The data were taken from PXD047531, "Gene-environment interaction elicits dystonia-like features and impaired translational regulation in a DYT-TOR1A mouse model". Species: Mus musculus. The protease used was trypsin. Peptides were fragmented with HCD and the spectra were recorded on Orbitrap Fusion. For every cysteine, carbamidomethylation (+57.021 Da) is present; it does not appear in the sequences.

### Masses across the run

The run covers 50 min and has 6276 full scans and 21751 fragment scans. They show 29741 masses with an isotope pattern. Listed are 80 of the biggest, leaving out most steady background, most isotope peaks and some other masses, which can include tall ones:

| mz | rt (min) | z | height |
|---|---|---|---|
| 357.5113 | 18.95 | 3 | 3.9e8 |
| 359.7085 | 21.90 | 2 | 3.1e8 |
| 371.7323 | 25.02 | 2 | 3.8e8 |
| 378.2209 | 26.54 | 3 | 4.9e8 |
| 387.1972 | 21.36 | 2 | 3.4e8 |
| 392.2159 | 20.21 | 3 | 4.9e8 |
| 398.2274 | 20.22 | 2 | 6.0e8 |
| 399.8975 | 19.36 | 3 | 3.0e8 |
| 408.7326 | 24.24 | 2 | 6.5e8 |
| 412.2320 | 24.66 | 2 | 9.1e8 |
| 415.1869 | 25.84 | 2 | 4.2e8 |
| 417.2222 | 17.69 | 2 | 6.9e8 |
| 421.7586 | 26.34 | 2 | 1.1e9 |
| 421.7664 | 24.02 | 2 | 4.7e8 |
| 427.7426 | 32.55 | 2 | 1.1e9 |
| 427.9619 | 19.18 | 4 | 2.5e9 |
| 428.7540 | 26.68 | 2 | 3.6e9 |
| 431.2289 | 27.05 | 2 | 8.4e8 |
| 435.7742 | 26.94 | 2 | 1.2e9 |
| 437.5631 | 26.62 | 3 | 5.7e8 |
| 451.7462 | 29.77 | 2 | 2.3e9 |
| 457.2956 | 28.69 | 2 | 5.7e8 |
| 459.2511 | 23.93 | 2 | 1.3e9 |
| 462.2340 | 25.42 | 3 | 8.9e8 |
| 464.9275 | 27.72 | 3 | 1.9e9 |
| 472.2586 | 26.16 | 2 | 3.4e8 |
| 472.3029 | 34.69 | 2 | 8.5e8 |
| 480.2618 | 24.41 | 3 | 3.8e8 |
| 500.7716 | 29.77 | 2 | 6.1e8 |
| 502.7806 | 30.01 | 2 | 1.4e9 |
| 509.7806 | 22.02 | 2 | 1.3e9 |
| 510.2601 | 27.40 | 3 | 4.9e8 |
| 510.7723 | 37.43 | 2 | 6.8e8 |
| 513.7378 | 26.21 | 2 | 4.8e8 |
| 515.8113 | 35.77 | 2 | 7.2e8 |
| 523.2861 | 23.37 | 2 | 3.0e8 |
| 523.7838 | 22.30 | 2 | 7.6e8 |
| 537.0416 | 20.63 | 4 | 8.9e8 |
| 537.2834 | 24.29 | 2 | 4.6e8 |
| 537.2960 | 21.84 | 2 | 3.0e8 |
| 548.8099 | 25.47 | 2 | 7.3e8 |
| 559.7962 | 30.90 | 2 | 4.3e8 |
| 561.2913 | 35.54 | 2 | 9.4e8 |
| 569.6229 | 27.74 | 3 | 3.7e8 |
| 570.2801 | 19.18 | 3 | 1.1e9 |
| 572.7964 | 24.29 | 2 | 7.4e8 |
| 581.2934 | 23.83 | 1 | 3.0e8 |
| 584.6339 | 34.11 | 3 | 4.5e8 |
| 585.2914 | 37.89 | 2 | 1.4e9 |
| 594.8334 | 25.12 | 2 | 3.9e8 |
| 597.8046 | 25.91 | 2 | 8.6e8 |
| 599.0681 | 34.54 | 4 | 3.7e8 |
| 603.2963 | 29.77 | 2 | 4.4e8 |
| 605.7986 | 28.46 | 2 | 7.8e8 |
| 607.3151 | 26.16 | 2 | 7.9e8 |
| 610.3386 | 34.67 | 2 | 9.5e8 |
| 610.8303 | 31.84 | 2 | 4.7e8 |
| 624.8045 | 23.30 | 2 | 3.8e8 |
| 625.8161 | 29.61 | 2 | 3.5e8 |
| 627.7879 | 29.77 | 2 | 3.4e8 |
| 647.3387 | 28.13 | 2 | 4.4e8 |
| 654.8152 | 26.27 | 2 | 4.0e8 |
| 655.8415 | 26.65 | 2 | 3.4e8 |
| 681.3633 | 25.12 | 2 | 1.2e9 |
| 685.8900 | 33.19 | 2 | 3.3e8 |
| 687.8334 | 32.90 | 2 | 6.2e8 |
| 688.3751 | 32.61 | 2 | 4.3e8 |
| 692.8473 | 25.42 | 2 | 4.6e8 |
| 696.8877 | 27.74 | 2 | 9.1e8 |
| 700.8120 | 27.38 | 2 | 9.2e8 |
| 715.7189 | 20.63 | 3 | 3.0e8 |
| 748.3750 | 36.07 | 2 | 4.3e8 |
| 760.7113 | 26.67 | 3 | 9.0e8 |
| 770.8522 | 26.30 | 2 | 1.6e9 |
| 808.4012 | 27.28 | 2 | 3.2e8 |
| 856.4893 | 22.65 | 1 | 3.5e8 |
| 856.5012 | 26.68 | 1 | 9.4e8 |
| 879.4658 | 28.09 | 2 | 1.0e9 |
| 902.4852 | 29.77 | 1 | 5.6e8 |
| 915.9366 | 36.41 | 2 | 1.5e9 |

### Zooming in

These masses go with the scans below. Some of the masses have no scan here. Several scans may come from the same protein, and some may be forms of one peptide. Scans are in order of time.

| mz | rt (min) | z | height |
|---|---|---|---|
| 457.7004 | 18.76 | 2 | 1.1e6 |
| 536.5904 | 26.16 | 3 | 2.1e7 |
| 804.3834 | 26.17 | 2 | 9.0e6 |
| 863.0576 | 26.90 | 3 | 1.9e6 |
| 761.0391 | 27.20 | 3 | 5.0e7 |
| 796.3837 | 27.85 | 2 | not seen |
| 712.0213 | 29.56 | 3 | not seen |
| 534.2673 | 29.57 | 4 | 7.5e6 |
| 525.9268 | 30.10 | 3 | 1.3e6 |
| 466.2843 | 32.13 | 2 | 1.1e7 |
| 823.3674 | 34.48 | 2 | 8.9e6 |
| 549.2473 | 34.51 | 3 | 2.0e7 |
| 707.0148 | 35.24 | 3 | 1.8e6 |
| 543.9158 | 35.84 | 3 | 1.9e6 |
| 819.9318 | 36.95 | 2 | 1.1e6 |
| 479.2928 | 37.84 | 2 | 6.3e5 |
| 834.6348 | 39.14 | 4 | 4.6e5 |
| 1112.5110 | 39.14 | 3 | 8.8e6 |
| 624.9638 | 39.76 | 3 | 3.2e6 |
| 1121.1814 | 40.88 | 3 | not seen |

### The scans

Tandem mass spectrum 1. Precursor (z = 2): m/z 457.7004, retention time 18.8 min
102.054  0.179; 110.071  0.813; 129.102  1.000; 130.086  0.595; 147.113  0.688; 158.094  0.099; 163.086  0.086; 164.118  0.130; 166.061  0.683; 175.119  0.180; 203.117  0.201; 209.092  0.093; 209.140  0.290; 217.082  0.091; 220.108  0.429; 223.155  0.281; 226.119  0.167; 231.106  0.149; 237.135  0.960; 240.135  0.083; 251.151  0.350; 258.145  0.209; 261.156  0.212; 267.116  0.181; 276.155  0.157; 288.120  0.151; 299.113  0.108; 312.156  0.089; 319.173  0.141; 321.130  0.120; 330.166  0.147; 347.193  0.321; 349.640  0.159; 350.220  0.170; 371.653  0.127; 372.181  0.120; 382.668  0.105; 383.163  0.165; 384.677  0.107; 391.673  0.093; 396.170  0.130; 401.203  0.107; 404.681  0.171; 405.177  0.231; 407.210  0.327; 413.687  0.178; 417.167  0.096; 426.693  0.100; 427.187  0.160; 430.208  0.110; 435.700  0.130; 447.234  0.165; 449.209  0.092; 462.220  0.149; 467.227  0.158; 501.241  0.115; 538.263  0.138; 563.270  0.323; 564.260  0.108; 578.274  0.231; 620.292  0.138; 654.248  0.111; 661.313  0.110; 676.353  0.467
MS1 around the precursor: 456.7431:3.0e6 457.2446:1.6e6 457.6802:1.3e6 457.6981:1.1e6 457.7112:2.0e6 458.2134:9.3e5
Proposed peptide: M[Oxidation]FTEENK [probable]
Protein: Geranylgeranyl pyrophosphate synthase (Ggps1, Q9WTN0)
Fragment matches: 102.054 [imm(E)] | 129.102 [y1-18] | 130.086 [y1-17] | 147.113 [y1] | 261.156 [y2] | 267.116 [a2] | 372.181 [y3-18] | 620.292 [y5] | 654.248 [b5]
Probable co-eluting peptide: VHLTDAEK [z=2] - 237.135 [b2] | 276.155 [y2] | 347.193 [y3] | 350.220 [b3] | 462.220 [y4] | 563.270 [y5] | 676.353 [y6]

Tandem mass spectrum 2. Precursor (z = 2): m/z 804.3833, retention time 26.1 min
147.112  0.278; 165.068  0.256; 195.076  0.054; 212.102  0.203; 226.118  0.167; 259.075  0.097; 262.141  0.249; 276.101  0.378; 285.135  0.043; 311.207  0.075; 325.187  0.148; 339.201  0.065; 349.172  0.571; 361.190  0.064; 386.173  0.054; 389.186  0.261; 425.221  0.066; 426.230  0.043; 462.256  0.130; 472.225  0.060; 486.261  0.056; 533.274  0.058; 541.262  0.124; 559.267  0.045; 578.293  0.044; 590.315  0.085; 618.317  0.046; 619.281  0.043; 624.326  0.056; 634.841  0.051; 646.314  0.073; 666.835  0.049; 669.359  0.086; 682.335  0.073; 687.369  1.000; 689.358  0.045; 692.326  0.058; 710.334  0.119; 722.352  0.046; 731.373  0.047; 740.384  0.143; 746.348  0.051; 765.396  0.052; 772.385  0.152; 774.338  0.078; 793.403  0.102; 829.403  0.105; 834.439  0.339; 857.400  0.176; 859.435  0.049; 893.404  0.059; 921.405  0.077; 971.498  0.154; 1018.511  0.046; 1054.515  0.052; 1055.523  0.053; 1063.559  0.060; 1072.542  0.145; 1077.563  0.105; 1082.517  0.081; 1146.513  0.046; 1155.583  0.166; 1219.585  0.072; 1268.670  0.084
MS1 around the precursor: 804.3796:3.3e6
Proposed peptide: M[Oxidation]QIM[Oxidation]THFPGAISDK [secure]
Protein: D-beta-hydroxybutyrate dehydrogenase, mitochondrial (Bdh1, Q80XN0)
Fragment matches: 147.112 [y1] | 212.102 [b2-64] | 226.118 [int(PGA)] | 259.075 [b2-17] | 262.141 [y2] | 276.101 [b2] | 285.135 [int(HF)] | 325.187 [b3-64] | 339.201 [int(PGAI)] | 349.172 [y3] | 361.190 [a3] | 389.186 [b3] | 462.256 [y4] | 472.225 [b4-64] | 541.262 [int(PGAISD)] | 590.315 [y6] | 634.841 [y12-64^2] | 666.835 [y12^2] | 669.359 [y7-18] | 687.369 [y7] | 710.334 [b6-64] | 722.352 [y13-17^2] | 772.385 [p-64^2] | 774.338 [b6] | 834.439 [y8] | 857.400 [b7-64] | 893.404 [a7] | 921.405 [b7] | 971.498 [y9] | 1055.523 [y10-17] | 1072.542 [y10] | 1082.517 [b10-64] | 1146.513 [b10] | 1155.583 [y11-64] | 1219.585 [y11] | 1268.670 [y12-64]

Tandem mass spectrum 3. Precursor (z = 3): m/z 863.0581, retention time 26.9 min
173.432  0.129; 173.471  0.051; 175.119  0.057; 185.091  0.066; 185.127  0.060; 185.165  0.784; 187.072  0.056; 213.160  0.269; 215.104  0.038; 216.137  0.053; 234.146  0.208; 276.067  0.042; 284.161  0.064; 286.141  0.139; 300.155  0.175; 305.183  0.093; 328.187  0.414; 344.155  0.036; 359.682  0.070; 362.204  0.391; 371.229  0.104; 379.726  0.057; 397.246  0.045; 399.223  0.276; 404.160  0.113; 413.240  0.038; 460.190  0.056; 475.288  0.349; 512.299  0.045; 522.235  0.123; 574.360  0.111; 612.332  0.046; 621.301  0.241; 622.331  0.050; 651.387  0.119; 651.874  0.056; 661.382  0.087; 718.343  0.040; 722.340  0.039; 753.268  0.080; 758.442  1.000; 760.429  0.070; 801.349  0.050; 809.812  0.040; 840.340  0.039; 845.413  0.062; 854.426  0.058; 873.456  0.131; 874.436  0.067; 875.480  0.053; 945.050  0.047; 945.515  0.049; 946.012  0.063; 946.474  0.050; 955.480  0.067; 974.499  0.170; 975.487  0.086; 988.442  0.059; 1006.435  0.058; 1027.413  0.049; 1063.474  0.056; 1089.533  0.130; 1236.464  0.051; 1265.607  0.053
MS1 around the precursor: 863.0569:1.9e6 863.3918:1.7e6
Proposed peptide: LVDAICDKM[Oxidation]SDSM[Oxidation]DTDPSVLGASK [secure]
Protein: Ras-related protein Rab-3B (Rab3b, Q9CZT8)
Fragment matches: 185.091 [int(PS)] | 185.127 [int(AI)] | 185.165 [a2] | 187.072 [int(DA)] | 213.160 [b2] | 215.104 [int(VD)] | 216.137 [y2-18] | 234.146 [y2] | 276.067 [int(CD)] | 284.161 [int(PSV)] | 286.141 [int(VDA)] | 300.155 [int(DAI)] | 305.183 [y3] | 328.187 [b3] | 362.204 [y4] | 371.229 [a4] | 379.726 [y8^2] | 397.246 [int(PSVL)] | 399.223 [b4] | 404.160 [int(CDK)] | 475.288 [y5] | 574.360 [y6] | 661.382 [y7] | 758.442 [y8] | 873.456 [y9] | 1089.533 [y11]

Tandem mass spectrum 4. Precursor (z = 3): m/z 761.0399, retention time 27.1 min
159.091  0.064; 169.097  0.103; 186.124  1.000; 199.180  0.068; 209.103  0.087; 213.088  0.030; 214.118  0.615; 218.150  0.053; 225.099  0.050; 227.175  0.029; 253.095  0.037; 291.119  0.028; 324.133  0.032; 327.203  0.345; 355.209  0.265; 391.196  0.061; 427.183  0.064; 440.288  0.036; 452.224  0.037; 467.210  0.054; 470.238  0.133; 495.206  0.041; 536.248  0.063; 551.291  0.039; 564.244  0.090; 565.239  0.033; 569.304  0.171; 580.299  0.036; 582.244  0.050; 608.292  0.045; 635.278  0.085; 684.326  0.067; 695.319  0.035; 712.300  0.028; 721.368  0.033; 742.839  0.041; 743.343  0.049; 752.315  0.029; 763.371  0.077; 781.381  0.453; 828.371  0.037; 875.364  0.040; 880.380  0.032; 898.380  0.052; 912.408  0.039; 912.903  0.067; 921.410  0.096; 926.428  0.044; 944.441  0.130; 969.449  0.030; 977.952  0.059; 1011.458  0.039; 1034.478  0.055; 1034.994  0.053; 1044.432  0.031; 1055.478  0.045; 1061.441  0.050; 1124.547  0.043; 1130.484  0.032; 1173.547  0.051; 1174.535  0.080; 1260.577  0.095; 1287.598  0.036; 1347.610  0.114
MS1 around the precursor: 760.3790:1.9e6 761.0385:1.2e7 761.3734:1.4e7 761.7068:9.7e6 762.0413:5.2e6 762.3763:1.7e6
Proposed peptide: unknown

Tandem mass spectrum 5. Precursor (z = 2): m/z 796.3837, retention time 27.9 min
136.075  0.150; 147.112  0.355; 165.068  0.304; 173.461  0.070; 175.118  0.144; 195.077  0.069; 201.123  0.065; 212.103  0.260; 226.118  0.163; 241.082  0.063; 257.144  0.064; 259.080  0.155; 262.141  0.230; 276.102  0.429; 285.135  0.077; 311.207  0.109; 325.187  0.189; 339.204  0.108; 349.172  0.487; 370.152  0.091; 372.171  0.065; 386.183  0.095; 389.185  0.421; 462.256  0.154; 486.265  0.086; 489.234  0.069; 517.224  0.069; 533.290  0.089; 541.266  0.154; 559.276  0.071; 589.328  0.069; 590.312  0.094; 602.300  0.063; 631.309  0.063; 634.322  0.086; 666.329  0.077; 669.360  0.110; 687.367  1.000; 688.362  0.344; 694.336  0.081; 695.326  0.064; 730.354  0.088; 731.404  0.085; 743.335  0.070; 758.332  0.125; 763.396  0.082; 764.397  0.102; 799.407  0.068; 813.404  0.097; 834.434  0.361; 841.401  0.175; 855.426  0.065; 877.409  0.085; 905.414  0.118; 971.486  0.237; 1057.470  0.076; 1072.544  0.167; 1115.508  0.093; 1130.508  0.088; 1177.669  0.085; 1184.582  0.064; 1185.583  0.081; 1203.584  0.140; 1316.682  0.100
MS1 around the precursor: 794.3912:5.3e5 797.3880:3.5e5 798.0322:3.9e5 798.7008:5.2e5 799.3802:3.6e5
Compared with scan 2, the neutral mass is about 16.00 Da lighter. Shared peaks include that scan's y2, y3, y4, y6, y7, y8, y9 and y10. Moved by the same mass: that scan's b6 to 758.332, b7 to 905.414, b10 to 1130.508, y11 to 1203.584.
Proposed peptide: M[Oxidation]QIMTHFPGAISDK [secure]
Protein: D-beta-hydroxybutyrate dehydrogenase, mitochondrial (Bdh1, Q80XN0)
Fragment matches: 147.112 [y1] | 201.123 [int(IS)] | 212.103 [b2-64] | 226.118 [int(PGA)] | 262.141 [y2] | 276.102 [b2] | 285.135 [int(HF)] | 325.187 [b3-64] | 339.204 [int(PGAI)] | 349.172 [y3] | 370.152 [int(MTH)] | 386.183 [int(THF)] | 389.185 [b3] | 462.256 [y4] | 517.224 [int(MTHF)] | 533.290 [y5] | 590.312 [y6] | 602.300 [y11^2] | 669.360 [y7-18] | 687.367 [y7] | 694.336 [b6-64] | 758.332 [b6] | 834.434 [y8] | 841.401 [b7-64] | 877.409 [a7] | 905.414 [b7] | 971.486 [y9] | 1072.544 [y10] | 1130.508 [b10] | 1185.583 [y11-18] | 1203.584 [y11] | 1316.682 [y12]

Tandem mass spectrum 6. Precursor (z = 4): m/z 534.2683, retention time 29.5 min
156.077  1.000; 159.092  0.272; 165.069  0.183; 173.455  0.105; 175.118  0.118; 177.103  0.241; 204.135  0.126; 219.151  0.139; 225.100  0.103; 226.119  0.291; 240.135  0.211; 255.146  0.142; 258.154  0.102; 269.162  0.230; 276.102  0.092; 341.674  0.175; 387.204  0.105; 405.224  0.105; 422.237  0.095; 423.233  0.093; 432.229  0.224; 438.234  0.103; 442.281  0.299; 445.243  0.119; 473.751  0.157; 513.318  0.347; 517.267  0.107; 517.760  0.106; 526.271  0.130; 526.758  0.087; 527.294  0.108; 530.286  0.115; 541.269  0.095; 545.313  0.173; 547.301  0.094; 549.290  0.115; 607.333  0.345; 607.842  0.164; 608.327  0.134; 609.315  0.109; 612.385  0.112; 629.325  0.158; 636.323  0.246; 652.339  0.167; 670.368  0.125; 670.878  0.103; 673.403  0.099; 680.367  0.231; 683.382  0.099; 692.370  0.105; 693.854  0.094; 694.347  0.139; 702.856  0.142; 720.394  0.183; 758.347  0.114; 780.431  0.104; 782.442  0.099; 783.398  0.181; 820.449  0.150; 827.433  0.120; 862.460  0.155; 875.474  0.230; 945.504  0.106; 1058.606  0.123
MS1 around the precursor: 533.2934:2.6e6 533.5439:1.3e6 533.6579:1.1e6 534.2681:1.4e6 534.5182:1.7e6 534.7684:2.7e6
Proposed peptide: M[Oxidation]QIM[Oxidation]THFPGAISDKIYIH [secure]
Protein: D-beta-hydroxybutyrate dehydrogenase, mitochondrial (Bdh1, Q80XN0)
Fragment matches: 156.077 [y1] | 226.119 [int(PGA)] | 269.162 [y2] | 276.102 [b2] | 405.224 [y11^3] | 432.229 [y3] | 438.234 [y7^2] | 527.294 [y4-18] | 545.313 [y4] | 607.333 [y11^2] | 673.403 [y5]

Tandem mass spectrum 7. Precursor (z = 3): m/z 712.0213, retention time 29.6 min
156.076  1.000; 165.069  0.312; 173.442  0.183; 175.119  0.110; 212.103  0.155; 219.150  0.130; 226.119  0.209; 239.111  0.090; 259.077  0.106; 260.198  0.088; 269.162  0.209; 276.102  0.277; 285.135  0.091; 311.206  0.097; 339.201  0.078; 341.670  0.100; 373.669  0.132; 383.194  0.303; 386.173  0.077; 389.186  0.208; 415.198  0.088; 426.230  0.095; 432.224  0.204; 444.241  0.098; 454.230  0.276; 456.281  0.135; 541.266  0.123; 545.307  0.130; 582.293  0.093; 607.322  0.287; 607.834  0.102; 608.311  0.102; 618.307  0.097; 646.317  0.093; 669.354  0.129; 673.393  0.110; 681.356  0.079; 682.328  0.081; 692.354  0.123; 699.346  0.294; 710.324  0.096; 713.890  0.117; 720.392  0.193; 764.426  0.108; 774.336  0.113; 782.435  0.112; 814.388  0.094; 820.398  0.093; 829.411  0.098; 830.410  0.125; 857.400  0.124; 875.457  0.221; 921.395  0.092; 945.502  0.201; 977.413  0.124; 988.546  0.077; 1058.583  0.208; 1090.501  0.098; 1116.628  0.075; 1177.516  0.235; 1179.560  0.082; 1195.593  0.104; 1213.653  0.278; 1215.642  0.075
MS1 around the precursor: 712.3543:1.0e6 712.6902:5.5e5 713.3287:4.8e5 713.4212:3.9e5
The same neutral mass as scan 6, at another charge and at about the same time. Recurring here: that scan's b2, y1, y2, y3, y4, y5 and y11^2.
Proposed peptide: M[Oxidation]QIM[Oxidation]THFPGAISDKIYIH [secure]
Protein: D-beta-hydroxybutyrate dehydrogenase, mitochondrial (Bdh1, Q80XN0)
Fragment matches: 156.076 [y1] | 212.103 [b2-64] | 226.119 [int(PGA)] | 259.077 [b2-17] | 269.162 [y2] | 276.102 [b2] | 339.201 [int(PGAI)] | 389.186 [b3] | 432.224 [y3] | 545.307 [y4] | 607.322 [y11^2] | 673.393 [y5] | 710.324 [b6-64] | 774.336 [b6] | 857.400 [b7-64] | 875.457 [y7] | 921.395 [b7] | 988.546 [y8] | 1195.593 [b11-64] | 1213.653 [y11]

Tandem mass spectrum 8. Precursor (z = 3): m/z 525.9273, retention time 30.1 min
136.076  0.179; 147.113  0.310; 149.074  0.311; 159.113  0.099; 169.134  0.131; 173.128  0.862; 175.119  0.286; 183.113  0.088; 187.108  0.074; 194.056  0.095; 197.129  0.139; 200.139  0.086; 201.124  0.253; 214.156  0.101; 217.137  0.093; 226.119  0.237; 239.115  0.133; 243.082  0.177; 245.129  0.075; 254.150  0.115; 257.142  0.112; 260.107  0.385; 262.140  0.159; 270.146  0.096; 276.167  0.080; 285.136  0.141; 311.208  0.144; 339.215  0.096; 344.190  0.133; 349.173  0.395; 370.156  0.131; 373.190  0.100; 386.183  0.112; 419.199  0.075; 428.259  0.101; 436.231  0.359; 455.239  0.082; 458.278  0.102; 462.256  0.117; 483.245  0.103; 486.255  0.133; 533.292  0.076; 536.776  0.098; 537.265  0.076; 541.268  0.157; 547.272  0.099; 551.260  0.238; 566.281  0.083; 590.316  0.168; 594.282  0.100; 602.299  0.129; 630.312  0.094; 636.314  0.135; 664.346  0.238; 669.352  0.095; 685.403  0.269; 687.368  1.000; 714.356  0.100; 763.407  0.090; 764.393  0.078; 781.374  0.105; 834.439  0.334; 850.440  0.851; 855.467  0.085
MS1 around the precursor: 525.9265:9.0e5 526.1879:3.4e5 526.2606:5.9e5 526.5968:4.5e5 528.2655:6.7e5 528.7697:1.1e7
Against scan 5, the neutral mass is about 15.99 Da lighter. The peaks in common include scan 5's y2, y3, y4, y5, y6, y7, y8 and y11^2. Moved by the same mass: scan 5's b2 to 260.107, b3 to 373.190.
Proposed peptide: MQIMTHFPGAISDK [secure]
Protein: D-beta-hydroxybutyrate dehydrogenase, mitochondrial (Bdh1, Q80XN0)
Fragment matches: 147.113 [y1] | 226.119 [int(PGA)] | 243.082 [b2-17] | 260.107 [b2] | 262.140 [y2] | 344.190 [y7^2] | 349.173 [y3] | 370.156 [int(MTH)] | 373.190 [b3] | 386.183 [int(THF)] | 462.256 [y4] | 486.255 [y9^2] | 533.292 [y5] | 536.776 [y10^2] | 590.316 [y6] | 602.299 [y11^2] | 669.352 [y7-18] | 687.368 [y7] | 714.356 [y13-17^2] | 834.439 [y8]

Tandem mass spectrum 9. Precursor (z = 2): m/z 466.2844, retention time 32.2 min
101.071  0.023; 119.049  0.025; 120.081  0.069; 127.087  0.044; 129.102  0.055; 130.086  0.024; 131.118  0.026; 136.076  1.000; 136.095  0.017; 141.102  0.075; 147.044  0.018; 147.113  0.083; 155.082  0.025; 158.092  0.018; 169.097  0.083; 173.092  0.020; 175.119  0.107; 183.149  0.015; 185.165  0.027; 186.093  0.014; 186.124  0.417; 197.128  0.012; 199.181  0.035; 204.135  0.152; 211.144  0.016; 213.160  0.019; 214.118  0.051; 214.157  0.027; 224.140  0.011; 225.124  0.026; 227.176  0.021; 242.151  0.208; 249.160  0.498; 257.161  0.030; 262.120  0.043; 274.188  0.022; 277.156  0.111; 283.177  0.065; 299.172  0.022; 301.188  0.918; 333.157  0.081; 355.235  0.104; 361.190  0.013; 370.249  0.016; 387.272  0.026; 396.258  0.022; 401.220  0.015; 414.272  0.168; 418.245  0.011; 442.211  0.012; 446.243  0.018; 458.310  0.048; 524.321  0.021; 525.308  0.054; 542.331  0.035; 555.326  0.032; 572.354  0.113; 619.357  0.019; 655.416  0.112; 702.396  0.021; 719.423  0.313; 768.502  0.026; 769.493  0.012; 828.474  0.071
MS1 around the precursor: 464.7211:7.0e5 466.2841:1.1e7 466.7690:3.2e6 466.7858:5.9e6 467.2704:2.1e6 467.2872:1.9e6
Proposed peptide: YLLQLPGK [secure]
Protein: Geranylgeranyl pyrophosphate synthase (Ggps1, Q9WTN0)
Fragment matches: 101.071 [imm(Q)] | 127.087 [int(PG-28)] | 129.102 [y1-18] | 130.086 [y1-17] | 136.076 [imm(Y)] | 147.113 [y1] | 155.082 [int(PG)] | 183.149 [int(LP-28)] | 186.124 [y2-18] | 199.181 [int(LL-28)] | 204.135 [y2] | 211.144 [int(LP)] | 214.157 [int(LQ-28)] | 227.176 [int(LL)] | 242.151 [int(LQ)] | 249.160 [a2] | 277.156 [b2] | 283.177 [y3-18] | 301.188 [y3] | 355.235 [int(LLQ)] | 414.272 [y4] | 525.308 [y5-17] | 542.331 [y5] | 655.416 [y6] | 768.502 [y7]
Probable co-eluting peptide: NVFNALVR [z=2] - 175.119 [y1] | 214.118 [b2] | 274.188 [y2] | 361.190 [b3] | 387.272 [y3] | 458.310 [y4] | 572.354 [y5] | 719.423 [y6]

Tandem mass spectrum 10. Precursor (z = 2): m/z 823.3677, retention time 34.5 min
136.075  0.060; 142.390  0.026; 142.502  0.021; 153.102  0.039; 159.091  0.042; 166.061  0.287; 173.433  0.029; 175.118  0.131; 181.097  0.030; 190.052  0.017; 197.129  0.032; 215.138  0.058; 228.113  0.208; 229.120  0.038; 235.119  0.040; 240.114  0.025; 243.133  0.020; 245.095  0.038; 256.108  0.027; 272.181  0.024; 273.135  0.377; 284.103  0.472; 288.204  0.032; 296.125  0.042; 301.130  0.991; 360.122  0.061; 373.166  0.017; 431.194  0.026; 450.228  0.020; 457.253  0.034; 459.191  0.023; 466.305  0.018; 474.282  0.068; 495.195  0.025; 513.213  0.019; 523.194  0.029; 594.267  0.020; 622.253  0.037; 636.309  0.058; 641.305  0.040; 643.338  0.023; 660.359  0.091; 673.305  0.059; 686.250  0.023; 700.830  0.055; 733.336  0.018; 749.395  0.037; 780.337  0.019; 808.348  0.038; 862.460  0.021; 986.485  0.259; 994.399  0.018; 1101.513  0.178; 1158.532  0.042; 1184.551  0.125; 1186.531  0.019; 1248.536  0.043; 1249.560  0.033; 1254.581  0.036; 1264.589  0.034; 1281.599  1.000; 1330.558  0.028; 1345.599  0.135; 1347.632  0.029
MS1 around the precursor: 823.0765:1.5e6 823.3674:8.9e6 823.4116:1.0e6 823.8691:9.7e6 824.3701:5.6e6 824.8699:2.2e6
Proposed peptide: YHPM[Oxidation]DYYWWLR [secure]
Protein: D-beta-hydroxybutyrate dehydrogenase, mitochondrial (Bdh1, Q80XN0)
Fragment matches: 136.075 [imm(Y)] | 159.091 [imm(W)] | 175.118 [y1] | 235.119 [int(HP)] | 245.095 [int(PM[Oxidation])] | 273.135 [a2] | 288.204 [y2] | 301.130 [b2] | 360.122 [int(PM[Oxidation]D)] | 373.166 [int(WW)] | 457.253 [y3-17] | 474.282 [y3] | 513.213 [int(YYW)] | 641.305 [y9-64^2] | 643.338 [y4-17] | 660.359 [y4] | 673.305 [y9^2] | 686.250 [int(PM[Oxidation]DYY)] | 986.485 [y6] | 1101.513 [y7] | 1184.551 [y8-64] | 1248.536 [y8] | 1281.599 [y9-64] | 1345.599 [y9]

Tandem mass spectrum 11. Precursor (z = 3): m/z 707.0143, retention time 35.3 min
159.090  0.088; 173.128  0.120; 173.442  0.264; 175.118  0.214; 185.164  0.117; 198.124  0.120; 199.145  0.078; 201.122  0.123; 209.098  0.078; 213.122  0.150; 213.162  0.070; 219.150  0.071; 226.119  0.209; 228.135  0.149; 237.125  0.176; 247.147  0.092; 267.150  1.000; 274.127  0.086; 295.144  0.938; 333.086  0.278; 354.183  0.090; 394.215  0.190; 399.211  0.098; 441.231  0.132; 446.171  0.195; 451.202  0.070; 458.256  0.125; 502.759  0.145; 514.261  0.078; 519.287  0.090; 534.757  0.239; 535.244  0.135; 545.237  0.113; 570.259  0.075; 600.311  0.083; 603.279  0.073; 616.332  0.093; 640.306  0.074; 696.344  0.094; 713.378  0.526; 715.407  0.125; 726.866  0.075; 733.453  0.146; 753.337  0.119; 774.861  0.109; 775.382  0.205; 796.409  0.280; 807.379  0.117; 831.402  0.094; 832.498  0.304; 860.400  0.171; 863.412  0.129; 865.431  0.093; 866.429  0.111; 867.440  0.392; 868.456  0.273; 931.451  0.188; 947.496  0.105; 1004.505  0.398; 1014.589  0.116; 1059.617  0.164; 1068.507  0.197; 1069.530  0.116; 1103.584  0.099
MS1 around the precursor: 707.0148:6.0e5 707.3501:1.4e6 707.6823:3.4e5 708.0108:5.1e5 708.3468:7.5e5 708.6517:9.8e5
Proposed peptide: FFVLCGDLVHAM[Oxidation]PGTPWR [secure]
Protein: Serine/threonine-protein phosphatase CPPED1 (Cpped1, Q8BFS6)
Fragment matches: 159.090 [imm(W)] | 175.118 [y1] | 267.150 [a2] | 295.144 [b2] | 333.086 [int(CGD)] | 394.215 [b3] | 441.231 [y3-17] | 446.171 [int(LCGD)] | 458.256 [y3] | 502.759 [y9-64^2] | 534.757 [y9^2] | 616.332 [y5] | 696.344 [y6-17] | 713.378 [y6] | 726.866 [y13^2] | 796.409 [y7-64] | 831.402 [b15^2] | 860.400 [y7] | 863.412 [y15^2] | 931.451 [y8] | 1004.505 [y9-64] | 1068.507 [y9] | 1103.584 [y10-64]

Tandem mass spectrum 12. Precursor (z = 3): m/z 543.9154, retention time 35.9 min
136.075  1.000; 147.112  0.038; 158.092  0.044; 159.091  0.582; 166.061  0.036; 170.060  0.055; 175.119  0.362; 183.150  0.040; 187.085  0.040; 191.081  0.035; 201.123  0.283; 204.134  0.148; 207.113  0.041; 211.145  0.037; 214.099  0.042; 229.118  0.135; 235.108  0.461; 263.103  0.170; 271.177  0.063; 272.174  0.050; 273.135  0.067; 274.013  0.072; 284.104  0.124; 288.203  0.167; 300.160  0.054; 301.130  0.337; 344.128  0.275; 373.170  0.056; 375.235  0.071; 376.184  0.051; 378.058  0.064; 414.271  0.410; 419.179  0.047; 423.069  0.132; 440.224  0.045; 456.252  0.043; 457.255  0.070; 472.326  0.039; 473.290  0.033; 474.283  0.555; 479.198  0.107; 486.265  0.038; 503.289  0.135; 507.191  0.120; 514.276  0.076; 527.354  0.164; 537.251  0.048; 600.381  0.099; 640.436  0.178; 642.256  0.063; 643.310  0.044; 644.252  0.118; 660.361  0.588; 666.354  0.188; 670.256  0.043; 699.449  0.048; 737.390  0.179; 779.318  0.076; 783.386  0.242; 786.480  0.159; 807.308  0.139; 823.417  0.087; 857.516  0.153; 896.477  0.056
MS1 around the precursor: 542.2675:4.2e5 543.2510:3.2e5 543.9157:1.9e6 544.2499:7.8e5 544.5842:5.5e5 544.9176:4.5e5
Compared with scan 10, the neutral mass is about 16.00 Da lighter. Shared peaks include that scan's b2, y1, y2, y3 and y4.
Proposed peptide: YHPMDYYWWLR [secure]
Protein: D-beta-hydroxybutyrate dehydrogenase, mitochondrial (Bdh1, Q80XN0)
Fragment matches: 136.075 [imm(Y)] | 158.092 [y1-17] | 159.091 [imm(W)] | 175.119 [y1] | 271.177 [y2-17] | 273.135 [a2] | 288.203 [y2] | 301.130 [b2] | 344.128 [int(PMD)] | 457.255 [y3-17] | 474.283 [y3] | 507.191 [int(PMDY)] | 644.252 [b5] | 660.361 [y4] | 670.256 [int(PMDYY)] | 779.318 [a6] | 807.308 [b6] | 823.417 [y5]

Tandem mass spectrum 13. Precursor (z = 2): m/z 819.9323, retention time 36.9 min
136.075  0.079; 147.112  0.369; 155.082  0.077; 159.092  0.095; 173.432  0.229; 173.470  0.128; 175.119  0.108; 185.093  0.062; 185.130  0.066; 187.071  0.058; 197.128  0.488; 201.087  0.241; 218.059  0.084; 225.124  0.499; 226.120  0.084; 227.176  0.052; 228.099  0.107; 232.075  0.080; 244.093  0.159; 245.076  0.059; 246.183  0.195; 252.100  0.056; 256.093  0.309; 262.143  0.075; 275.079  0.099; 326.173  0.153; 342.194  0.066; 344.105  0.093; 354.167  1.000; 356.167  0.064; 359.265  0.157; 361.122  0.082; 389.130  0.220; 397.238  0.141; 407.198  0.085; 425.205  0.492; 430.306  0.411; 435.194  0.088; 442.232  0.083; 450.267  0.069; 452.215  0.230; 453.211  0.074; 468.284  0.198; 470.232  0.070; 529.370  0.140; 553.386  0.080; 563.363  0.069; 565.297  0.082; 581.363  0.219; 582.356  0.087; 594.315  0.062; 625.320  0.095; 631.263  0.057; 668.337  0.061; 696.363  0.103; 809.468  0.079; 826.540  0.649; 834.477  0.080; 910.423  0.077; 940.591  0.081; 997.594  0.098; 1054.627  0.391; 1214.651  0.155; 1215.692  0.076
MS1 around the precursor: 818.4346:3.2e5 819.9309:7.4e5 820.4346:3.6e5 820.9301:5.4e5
Proposed peptide: [Gln->pyro-Glu]-QIEACGGNPSLVALVK [secure]
Protein: Geranylgeranyl pyrophosphate synthase (Ggps1, Q9WTN0)
Fragment matches: 147.112 [y1] | 185.093 [int(PS)] | 185.130 [int(AL)] | 197.128 [a2] | 201.087 [int(EA)] | 218.059 [int(CG)] | 225.124 [b2] | 232.075 [int(AC)] | 246.183 [y2] | 275.079 [int(CGG)] | 326.173 [a3] | 354.167 [b3] | 359.265 [y3] | 407.198 [b4-18] | 425.205 [b4] | 430.306 [y4] | 468.284 [int(PSLVA)] | 529.370 [y5] | 581.363 [int(PSLVAL)] | 826.540 [y8] | 940.591 [y9] | 997.594 [y10] | 1054.627 [y11] | 1214.651 [y12]

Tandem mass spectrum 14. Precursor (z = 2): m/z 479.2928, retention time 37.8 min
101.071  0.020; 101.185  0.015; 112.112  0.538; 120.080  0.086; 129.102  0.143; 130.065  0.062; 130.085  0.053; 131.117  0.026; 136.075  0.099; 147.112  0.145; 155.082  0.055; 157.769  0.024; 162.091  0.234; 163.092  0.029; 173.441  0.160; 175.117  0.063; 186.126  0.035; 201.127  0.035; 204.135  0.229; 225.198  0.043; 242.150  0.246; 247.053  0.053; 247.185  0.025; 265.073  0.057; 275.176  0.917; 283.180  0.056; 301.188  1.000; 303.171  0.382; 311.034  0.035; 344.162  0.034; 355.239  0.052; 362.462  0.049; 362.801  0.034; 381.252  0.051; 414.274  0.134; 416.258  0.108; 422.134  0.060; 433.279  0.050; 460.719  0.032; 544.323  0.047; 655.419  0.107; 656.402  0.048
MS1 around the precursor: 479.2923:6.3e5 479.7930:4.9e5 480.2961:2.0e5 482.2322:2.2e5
Relative to scan 9, the neutral mass is about 26.02 Da heavier. Shared peaks include scan 9's y1, y2, y3, y4 and y6. Moved by the same mass: scan 9's b2 to 303.171.
Proposed peptide: [Delta:H(2)C(2)]-YLLQLPGK [probable]
Protein: Geranylgeranyl pyrophosphate synthase (Ggps1, Q9WTN0)
Fragment matches: 101.071 [imm(Q)] | 129.102 [y1-18] | 130.085 [y1-17] | 136.075 [imm(Y)] | 147.112 [y1] | 155.082 [int(PG)] | 162.091 [a1] | 163.092 [a1 13C] | 186.126 [y2-18] | 204.135 [y2] | 242.150 [int(LQ)] | 275.176 [a2] | 283.180 [y3-18] | 301.188 [y3] | 303.171 [b2] | 355.239 [int(LLQ)] | 414.274 [y4] | 416.258 [b3] | 544.323 [b4] | 655.419 [y6]

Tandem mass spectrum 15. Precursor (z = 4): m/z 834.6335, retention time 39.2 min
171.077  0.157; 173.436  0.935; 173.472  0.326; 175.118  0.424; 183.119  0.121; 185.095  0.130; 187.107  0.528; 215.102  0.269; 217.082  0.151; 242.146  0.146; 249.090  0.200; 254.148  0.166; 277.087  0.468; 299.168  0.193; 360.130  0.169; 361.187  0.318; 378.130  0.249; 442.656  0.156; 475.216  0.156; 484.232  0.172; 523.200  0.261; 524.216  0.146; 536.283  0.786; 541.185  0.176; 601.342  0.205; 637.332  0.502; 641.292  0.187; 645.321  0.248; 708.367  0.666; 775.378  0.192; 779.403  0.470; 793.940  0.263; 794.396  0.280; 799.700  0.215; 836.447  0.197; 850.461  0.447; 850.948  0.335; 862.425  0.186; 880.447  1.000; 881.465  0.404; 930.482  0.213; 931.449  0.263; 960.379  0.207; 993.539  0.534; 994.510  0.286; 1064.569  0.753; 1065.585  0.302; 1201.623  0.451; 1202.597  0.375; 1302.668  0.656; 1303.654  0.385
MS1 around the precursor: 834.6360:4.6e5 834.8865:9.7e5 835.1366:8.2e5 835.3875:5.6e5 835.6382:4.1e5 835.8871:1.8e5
Proposed peptide: M[Oxidation]ETYCNSGSTDTSSVINAVTHALTAATPYTR [probable]
Protein: D-beta-hydroxybutyrate dehydrogenase, mitochondrial (Bdh1, Q80XN0)
Fragment matches: 175.118 [y1] | 187.107 [int(SV)] | 217.082 [int(TD)] | 249.090 [a2] | 277.087 [b2] | 299.168 [int(INA)] | 378.130 [b3] | 536.283 [y4] | 637.332 [y5] | 708.367 [y6] | 779.403 [y7] | 850.461 [y16^2] | 862.425 [y8-18] | 880.447 [y8] | 993.539 [y9] | 1064.569 [y10] | 1201.623 [y11] | 1302.668 [y12]

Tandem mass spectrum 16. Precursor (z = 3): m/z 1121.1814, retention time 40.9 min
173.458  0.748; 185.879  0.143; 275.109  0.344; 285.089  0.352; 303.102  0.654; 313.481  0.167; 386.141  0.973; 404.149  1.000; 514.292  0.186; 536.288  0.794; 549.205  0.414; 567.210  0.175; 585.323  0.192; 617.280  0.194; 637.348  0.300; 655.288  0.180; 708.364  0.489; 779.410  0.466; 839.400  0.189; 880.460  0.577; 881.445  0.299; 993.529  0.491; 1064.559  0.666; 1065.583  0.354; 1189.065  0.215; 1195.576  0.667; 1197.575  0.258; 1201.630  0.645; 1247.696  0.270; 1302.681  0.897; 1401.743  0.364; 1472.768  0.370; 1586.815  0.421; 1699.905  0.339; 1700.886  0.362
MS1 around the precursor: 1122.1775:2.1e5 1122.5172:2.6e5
Against scan 15, this peptide measures about 26.02 Da heavier. Shared peaks include that scan's y4, y6, y7, y8, y9, y10, y11 and y12. Shifted by that mass: that scan's b2 to 303.102, b3 to 404.149.
Proposed peptide: [Delta:H(2)C(2)]-M[Oxidation]ETYCNSGSTDTSSVINAVTHALTAATPYTR [probable]
Protein: D-beta-hydroxybutyrate dehydrogenase, mitochondrial (Bdh1, Q80XN0)
Fragment matches: 275.109 [a2] | 285.089 [b2-18] | 303.102 [b2] | 386.141 [b3-18] | 404.149 [b3] | 536.288 [y4] | 549.205 [b4-18] | 567.210 [b4] | 708.364 [y6] | 779.410 [y7] | 880.460 [y8] | 993.529 [y9] | 1064.559 [y10] | 1201.630 [y11] | 1302.681 [y12] | 1401.743 [y13] | 1472.768 [y14] | 1586.815 [y15] | 1699.905 [y16]

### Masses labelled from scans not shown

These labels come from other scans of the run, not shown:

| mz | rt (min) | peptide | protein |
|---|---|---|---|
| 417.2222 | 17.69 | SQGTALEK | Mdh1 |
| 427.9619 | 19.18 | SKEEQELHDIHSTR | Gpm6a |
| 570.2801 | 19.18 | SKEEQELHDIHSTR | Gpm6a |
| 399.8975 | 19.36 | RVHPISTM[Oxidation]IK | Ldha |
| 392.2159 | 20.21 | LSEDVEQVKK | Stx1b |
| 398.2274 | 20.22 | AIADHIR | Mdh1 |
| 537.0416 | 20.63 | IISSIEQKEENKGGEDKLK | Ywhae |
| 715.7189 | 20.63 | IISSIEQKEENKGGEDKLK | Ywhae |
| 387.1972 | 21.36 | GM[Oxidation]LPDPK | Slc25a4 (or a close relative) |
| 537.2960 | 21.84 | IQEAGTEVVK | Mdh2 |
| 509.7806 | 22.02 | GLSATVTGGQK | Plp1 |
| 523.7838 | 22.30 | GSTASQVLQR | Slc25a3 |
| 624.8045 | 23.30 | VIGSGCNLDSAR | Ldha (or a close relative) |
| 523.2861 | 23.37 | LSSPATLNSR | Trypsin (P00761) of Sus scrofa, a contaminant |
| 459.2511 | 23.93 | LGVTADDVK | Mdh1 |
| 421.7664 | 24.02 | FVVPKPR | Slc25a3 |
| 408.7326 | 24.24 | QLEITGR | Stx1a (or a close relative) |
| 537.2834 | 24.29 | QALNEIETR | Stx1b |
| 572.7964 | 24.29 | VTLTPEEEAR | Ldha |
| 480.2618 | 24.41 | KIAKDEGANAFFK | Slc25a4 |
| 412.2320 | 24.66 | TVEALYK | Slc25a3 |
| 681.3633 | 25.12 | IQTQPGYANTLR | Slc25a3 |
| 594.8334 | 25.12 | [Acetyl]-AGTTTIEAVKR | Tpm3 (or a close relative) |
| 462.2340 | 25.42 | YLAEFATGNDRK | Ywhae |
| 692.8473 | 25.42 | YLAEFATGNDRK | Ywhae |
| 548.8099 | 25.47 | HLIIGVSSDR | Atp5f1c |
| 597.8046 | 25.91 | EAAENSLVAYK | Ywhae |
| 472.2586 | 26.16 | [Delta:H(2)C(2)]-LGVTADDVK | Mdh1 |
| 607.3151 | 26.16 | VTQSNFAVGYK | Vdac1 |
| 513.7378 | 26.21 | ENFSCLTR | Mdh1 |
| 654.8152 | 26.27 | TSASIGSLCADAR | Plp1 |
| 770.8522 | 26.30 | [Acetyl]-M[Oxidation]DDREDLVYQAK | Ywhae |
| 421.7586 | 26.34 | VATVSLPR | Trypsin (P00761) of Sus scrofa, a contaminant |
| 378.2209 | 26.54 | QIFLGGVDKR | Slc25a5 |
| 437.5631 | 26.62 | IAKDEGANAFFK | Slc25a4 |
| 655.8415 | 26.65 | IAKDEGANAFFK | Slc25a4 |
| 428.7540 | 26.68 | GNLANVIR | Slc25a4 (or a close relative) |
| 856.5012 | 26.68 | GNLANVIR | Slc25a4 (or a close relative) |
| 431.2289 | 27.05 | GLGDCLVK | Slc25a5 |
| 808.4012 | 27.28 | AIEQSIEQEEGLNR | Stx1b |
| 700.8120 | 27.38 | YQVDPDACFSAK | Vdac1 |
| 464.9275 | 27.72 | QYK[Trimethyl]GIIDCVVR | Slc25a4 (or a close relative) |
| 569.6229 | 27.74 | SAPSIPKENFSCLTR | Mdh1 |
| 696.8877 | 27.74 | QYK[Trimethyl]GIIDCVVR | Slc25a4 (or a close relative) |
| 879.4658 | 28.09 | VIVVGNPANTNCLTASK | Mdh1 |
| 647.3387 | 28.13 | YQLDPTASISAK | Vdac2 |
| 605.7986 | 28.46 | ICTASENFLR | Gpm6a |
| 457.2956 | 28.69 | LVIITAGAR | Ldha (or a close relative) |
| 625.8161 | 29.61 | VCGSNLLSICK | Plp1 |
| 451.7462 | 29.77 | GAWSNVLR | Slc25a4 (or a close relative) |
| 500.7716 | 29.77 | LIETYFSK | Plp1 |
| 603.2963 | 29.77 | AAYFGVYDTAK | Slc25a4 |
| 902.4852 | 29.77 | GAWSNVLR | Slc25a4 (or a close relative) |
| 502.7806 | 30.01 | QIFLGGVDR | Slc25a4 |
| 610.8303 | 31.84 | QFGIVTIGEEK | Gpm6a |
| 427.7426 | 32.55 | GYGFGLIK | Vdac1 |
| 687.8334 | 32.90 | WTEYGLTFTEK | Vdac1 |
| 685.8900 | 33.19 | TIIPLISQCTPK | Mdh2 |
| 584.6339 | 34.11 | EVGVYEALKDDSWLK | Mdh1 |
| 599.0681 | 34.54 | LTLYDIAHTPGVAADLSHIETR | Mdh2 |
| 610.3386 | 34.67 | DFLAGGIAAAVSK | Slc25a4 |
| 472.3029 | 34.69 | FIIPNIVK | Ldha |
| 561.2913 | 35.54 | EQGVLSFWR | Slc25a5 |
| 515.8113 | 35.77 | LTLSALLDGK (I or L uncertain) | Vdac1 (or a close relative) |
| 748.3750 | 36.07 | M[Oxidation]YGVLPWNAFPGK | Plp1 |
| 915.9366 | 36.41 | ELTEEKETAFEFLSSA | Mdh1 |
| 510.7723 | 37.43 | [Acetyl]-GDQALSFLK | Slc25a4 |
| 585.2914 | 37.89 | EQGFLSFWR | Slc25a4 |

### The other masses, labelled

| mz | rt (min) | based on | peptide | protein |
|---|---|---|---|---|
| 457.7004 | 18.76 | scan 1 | M[Oxidation]FTEENK | Ggps1 |
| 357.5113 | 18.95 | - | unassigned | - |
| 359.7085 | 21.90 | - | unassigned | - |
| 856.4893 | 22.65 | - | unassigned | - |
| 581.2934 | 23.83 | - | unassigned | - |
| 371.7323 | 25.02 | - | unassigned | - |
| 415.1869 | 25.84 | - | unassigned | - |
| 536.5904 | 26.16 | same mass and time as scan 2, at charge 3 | M[Oxidation]QIM[Oxidation]THFPGAISDK | Bdh1 |
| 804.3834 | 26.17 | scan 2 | M[Oxidation]QIM[Oxidation]THFPGAISDK | Bdh1 |
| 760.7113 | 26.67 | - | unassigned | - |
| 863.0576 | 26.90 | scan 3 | LVDAICDKM[Oxidation]SDSM[Oxidation]DTDPSVLGASK | Rab3b |
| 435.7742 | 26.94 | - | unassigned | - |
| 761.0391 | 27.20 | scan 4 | unassigned | - |
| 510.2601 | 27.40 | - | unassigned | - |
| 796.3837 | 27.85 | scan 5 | M[Oxidation]QIMTHFPGAISDK | Bdh1 |
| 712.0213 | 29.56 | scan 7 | M[Oxidation]QIM[Oxidation]THFPGAISDKIYIH | Bdh1 |
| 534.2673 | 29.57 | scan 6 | M[Oxidation]QIM[Oxidation]THFPGAISDKIYIH | Bdh1 |
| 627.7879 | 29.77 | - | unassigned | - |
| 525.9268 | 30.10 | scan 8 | MQIMTHFPGAISDK | Bdh1 |
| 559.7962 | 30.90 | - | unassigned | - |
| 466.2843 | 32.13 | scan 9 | YLLQLPGK | Ggps1 |
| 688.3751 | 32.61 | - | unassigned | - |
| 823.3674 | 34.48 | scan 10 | YHPM[Oxidation]DYYWWLR | Bdh1 |
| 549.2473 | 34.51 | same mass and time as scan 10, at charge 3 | YHPM[Oxidation]DYYWWLR | Bdh1 |
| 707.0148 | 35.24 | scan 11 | FFVLCGDLVHAM[Oxidation]PGTPWR | Cpped1 |
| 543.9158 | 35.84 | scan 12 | YHPMDYYWWLR | Bdh1 |
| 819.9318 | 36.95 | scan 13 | [Gln->pyro-Glu]-QIEACGGNPSLVALVK | Ggps1 |
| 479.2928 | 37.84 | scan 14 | [Delta:H(2)C(2)]-YLLQLPGK | Ggps1 |
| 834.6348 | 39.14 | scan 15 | M[Oxidation]ETYCNSGSTDTSSVINAVTHALTAATPYTR | Bdh1 |
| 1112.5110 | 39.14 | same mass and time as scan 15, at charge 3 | M[Oxidation]ETYCNSGSTDTSSVINAVTHALTAATPYTR | Bdh1 |
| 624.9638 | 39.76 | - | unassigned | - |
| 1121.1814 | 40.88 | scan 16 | [Delta:H(2)C(2)]-M[Oxidation]ETYCNSGSTDTSSVINAVTHALTAATPYTR | Bdh1 |

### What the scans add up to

- Scans 1, 9, 13 and 14: 3 peptides of Geranylgeranyl pyrophosphate synthase (Ggps1, Q9WTN0). These scans cover residues 18-25, 274-289 and 294-300 of its 300 residues.
- Scans 2, 5, 6, 7, 8, 10, 12, 15 and 16: 4 peptides of D-beta-hydroxybutyrate dehydrogenase, mitochondrial (Bdh1, Q80XN0). These scans cover residues 284-343 of its 343 residues.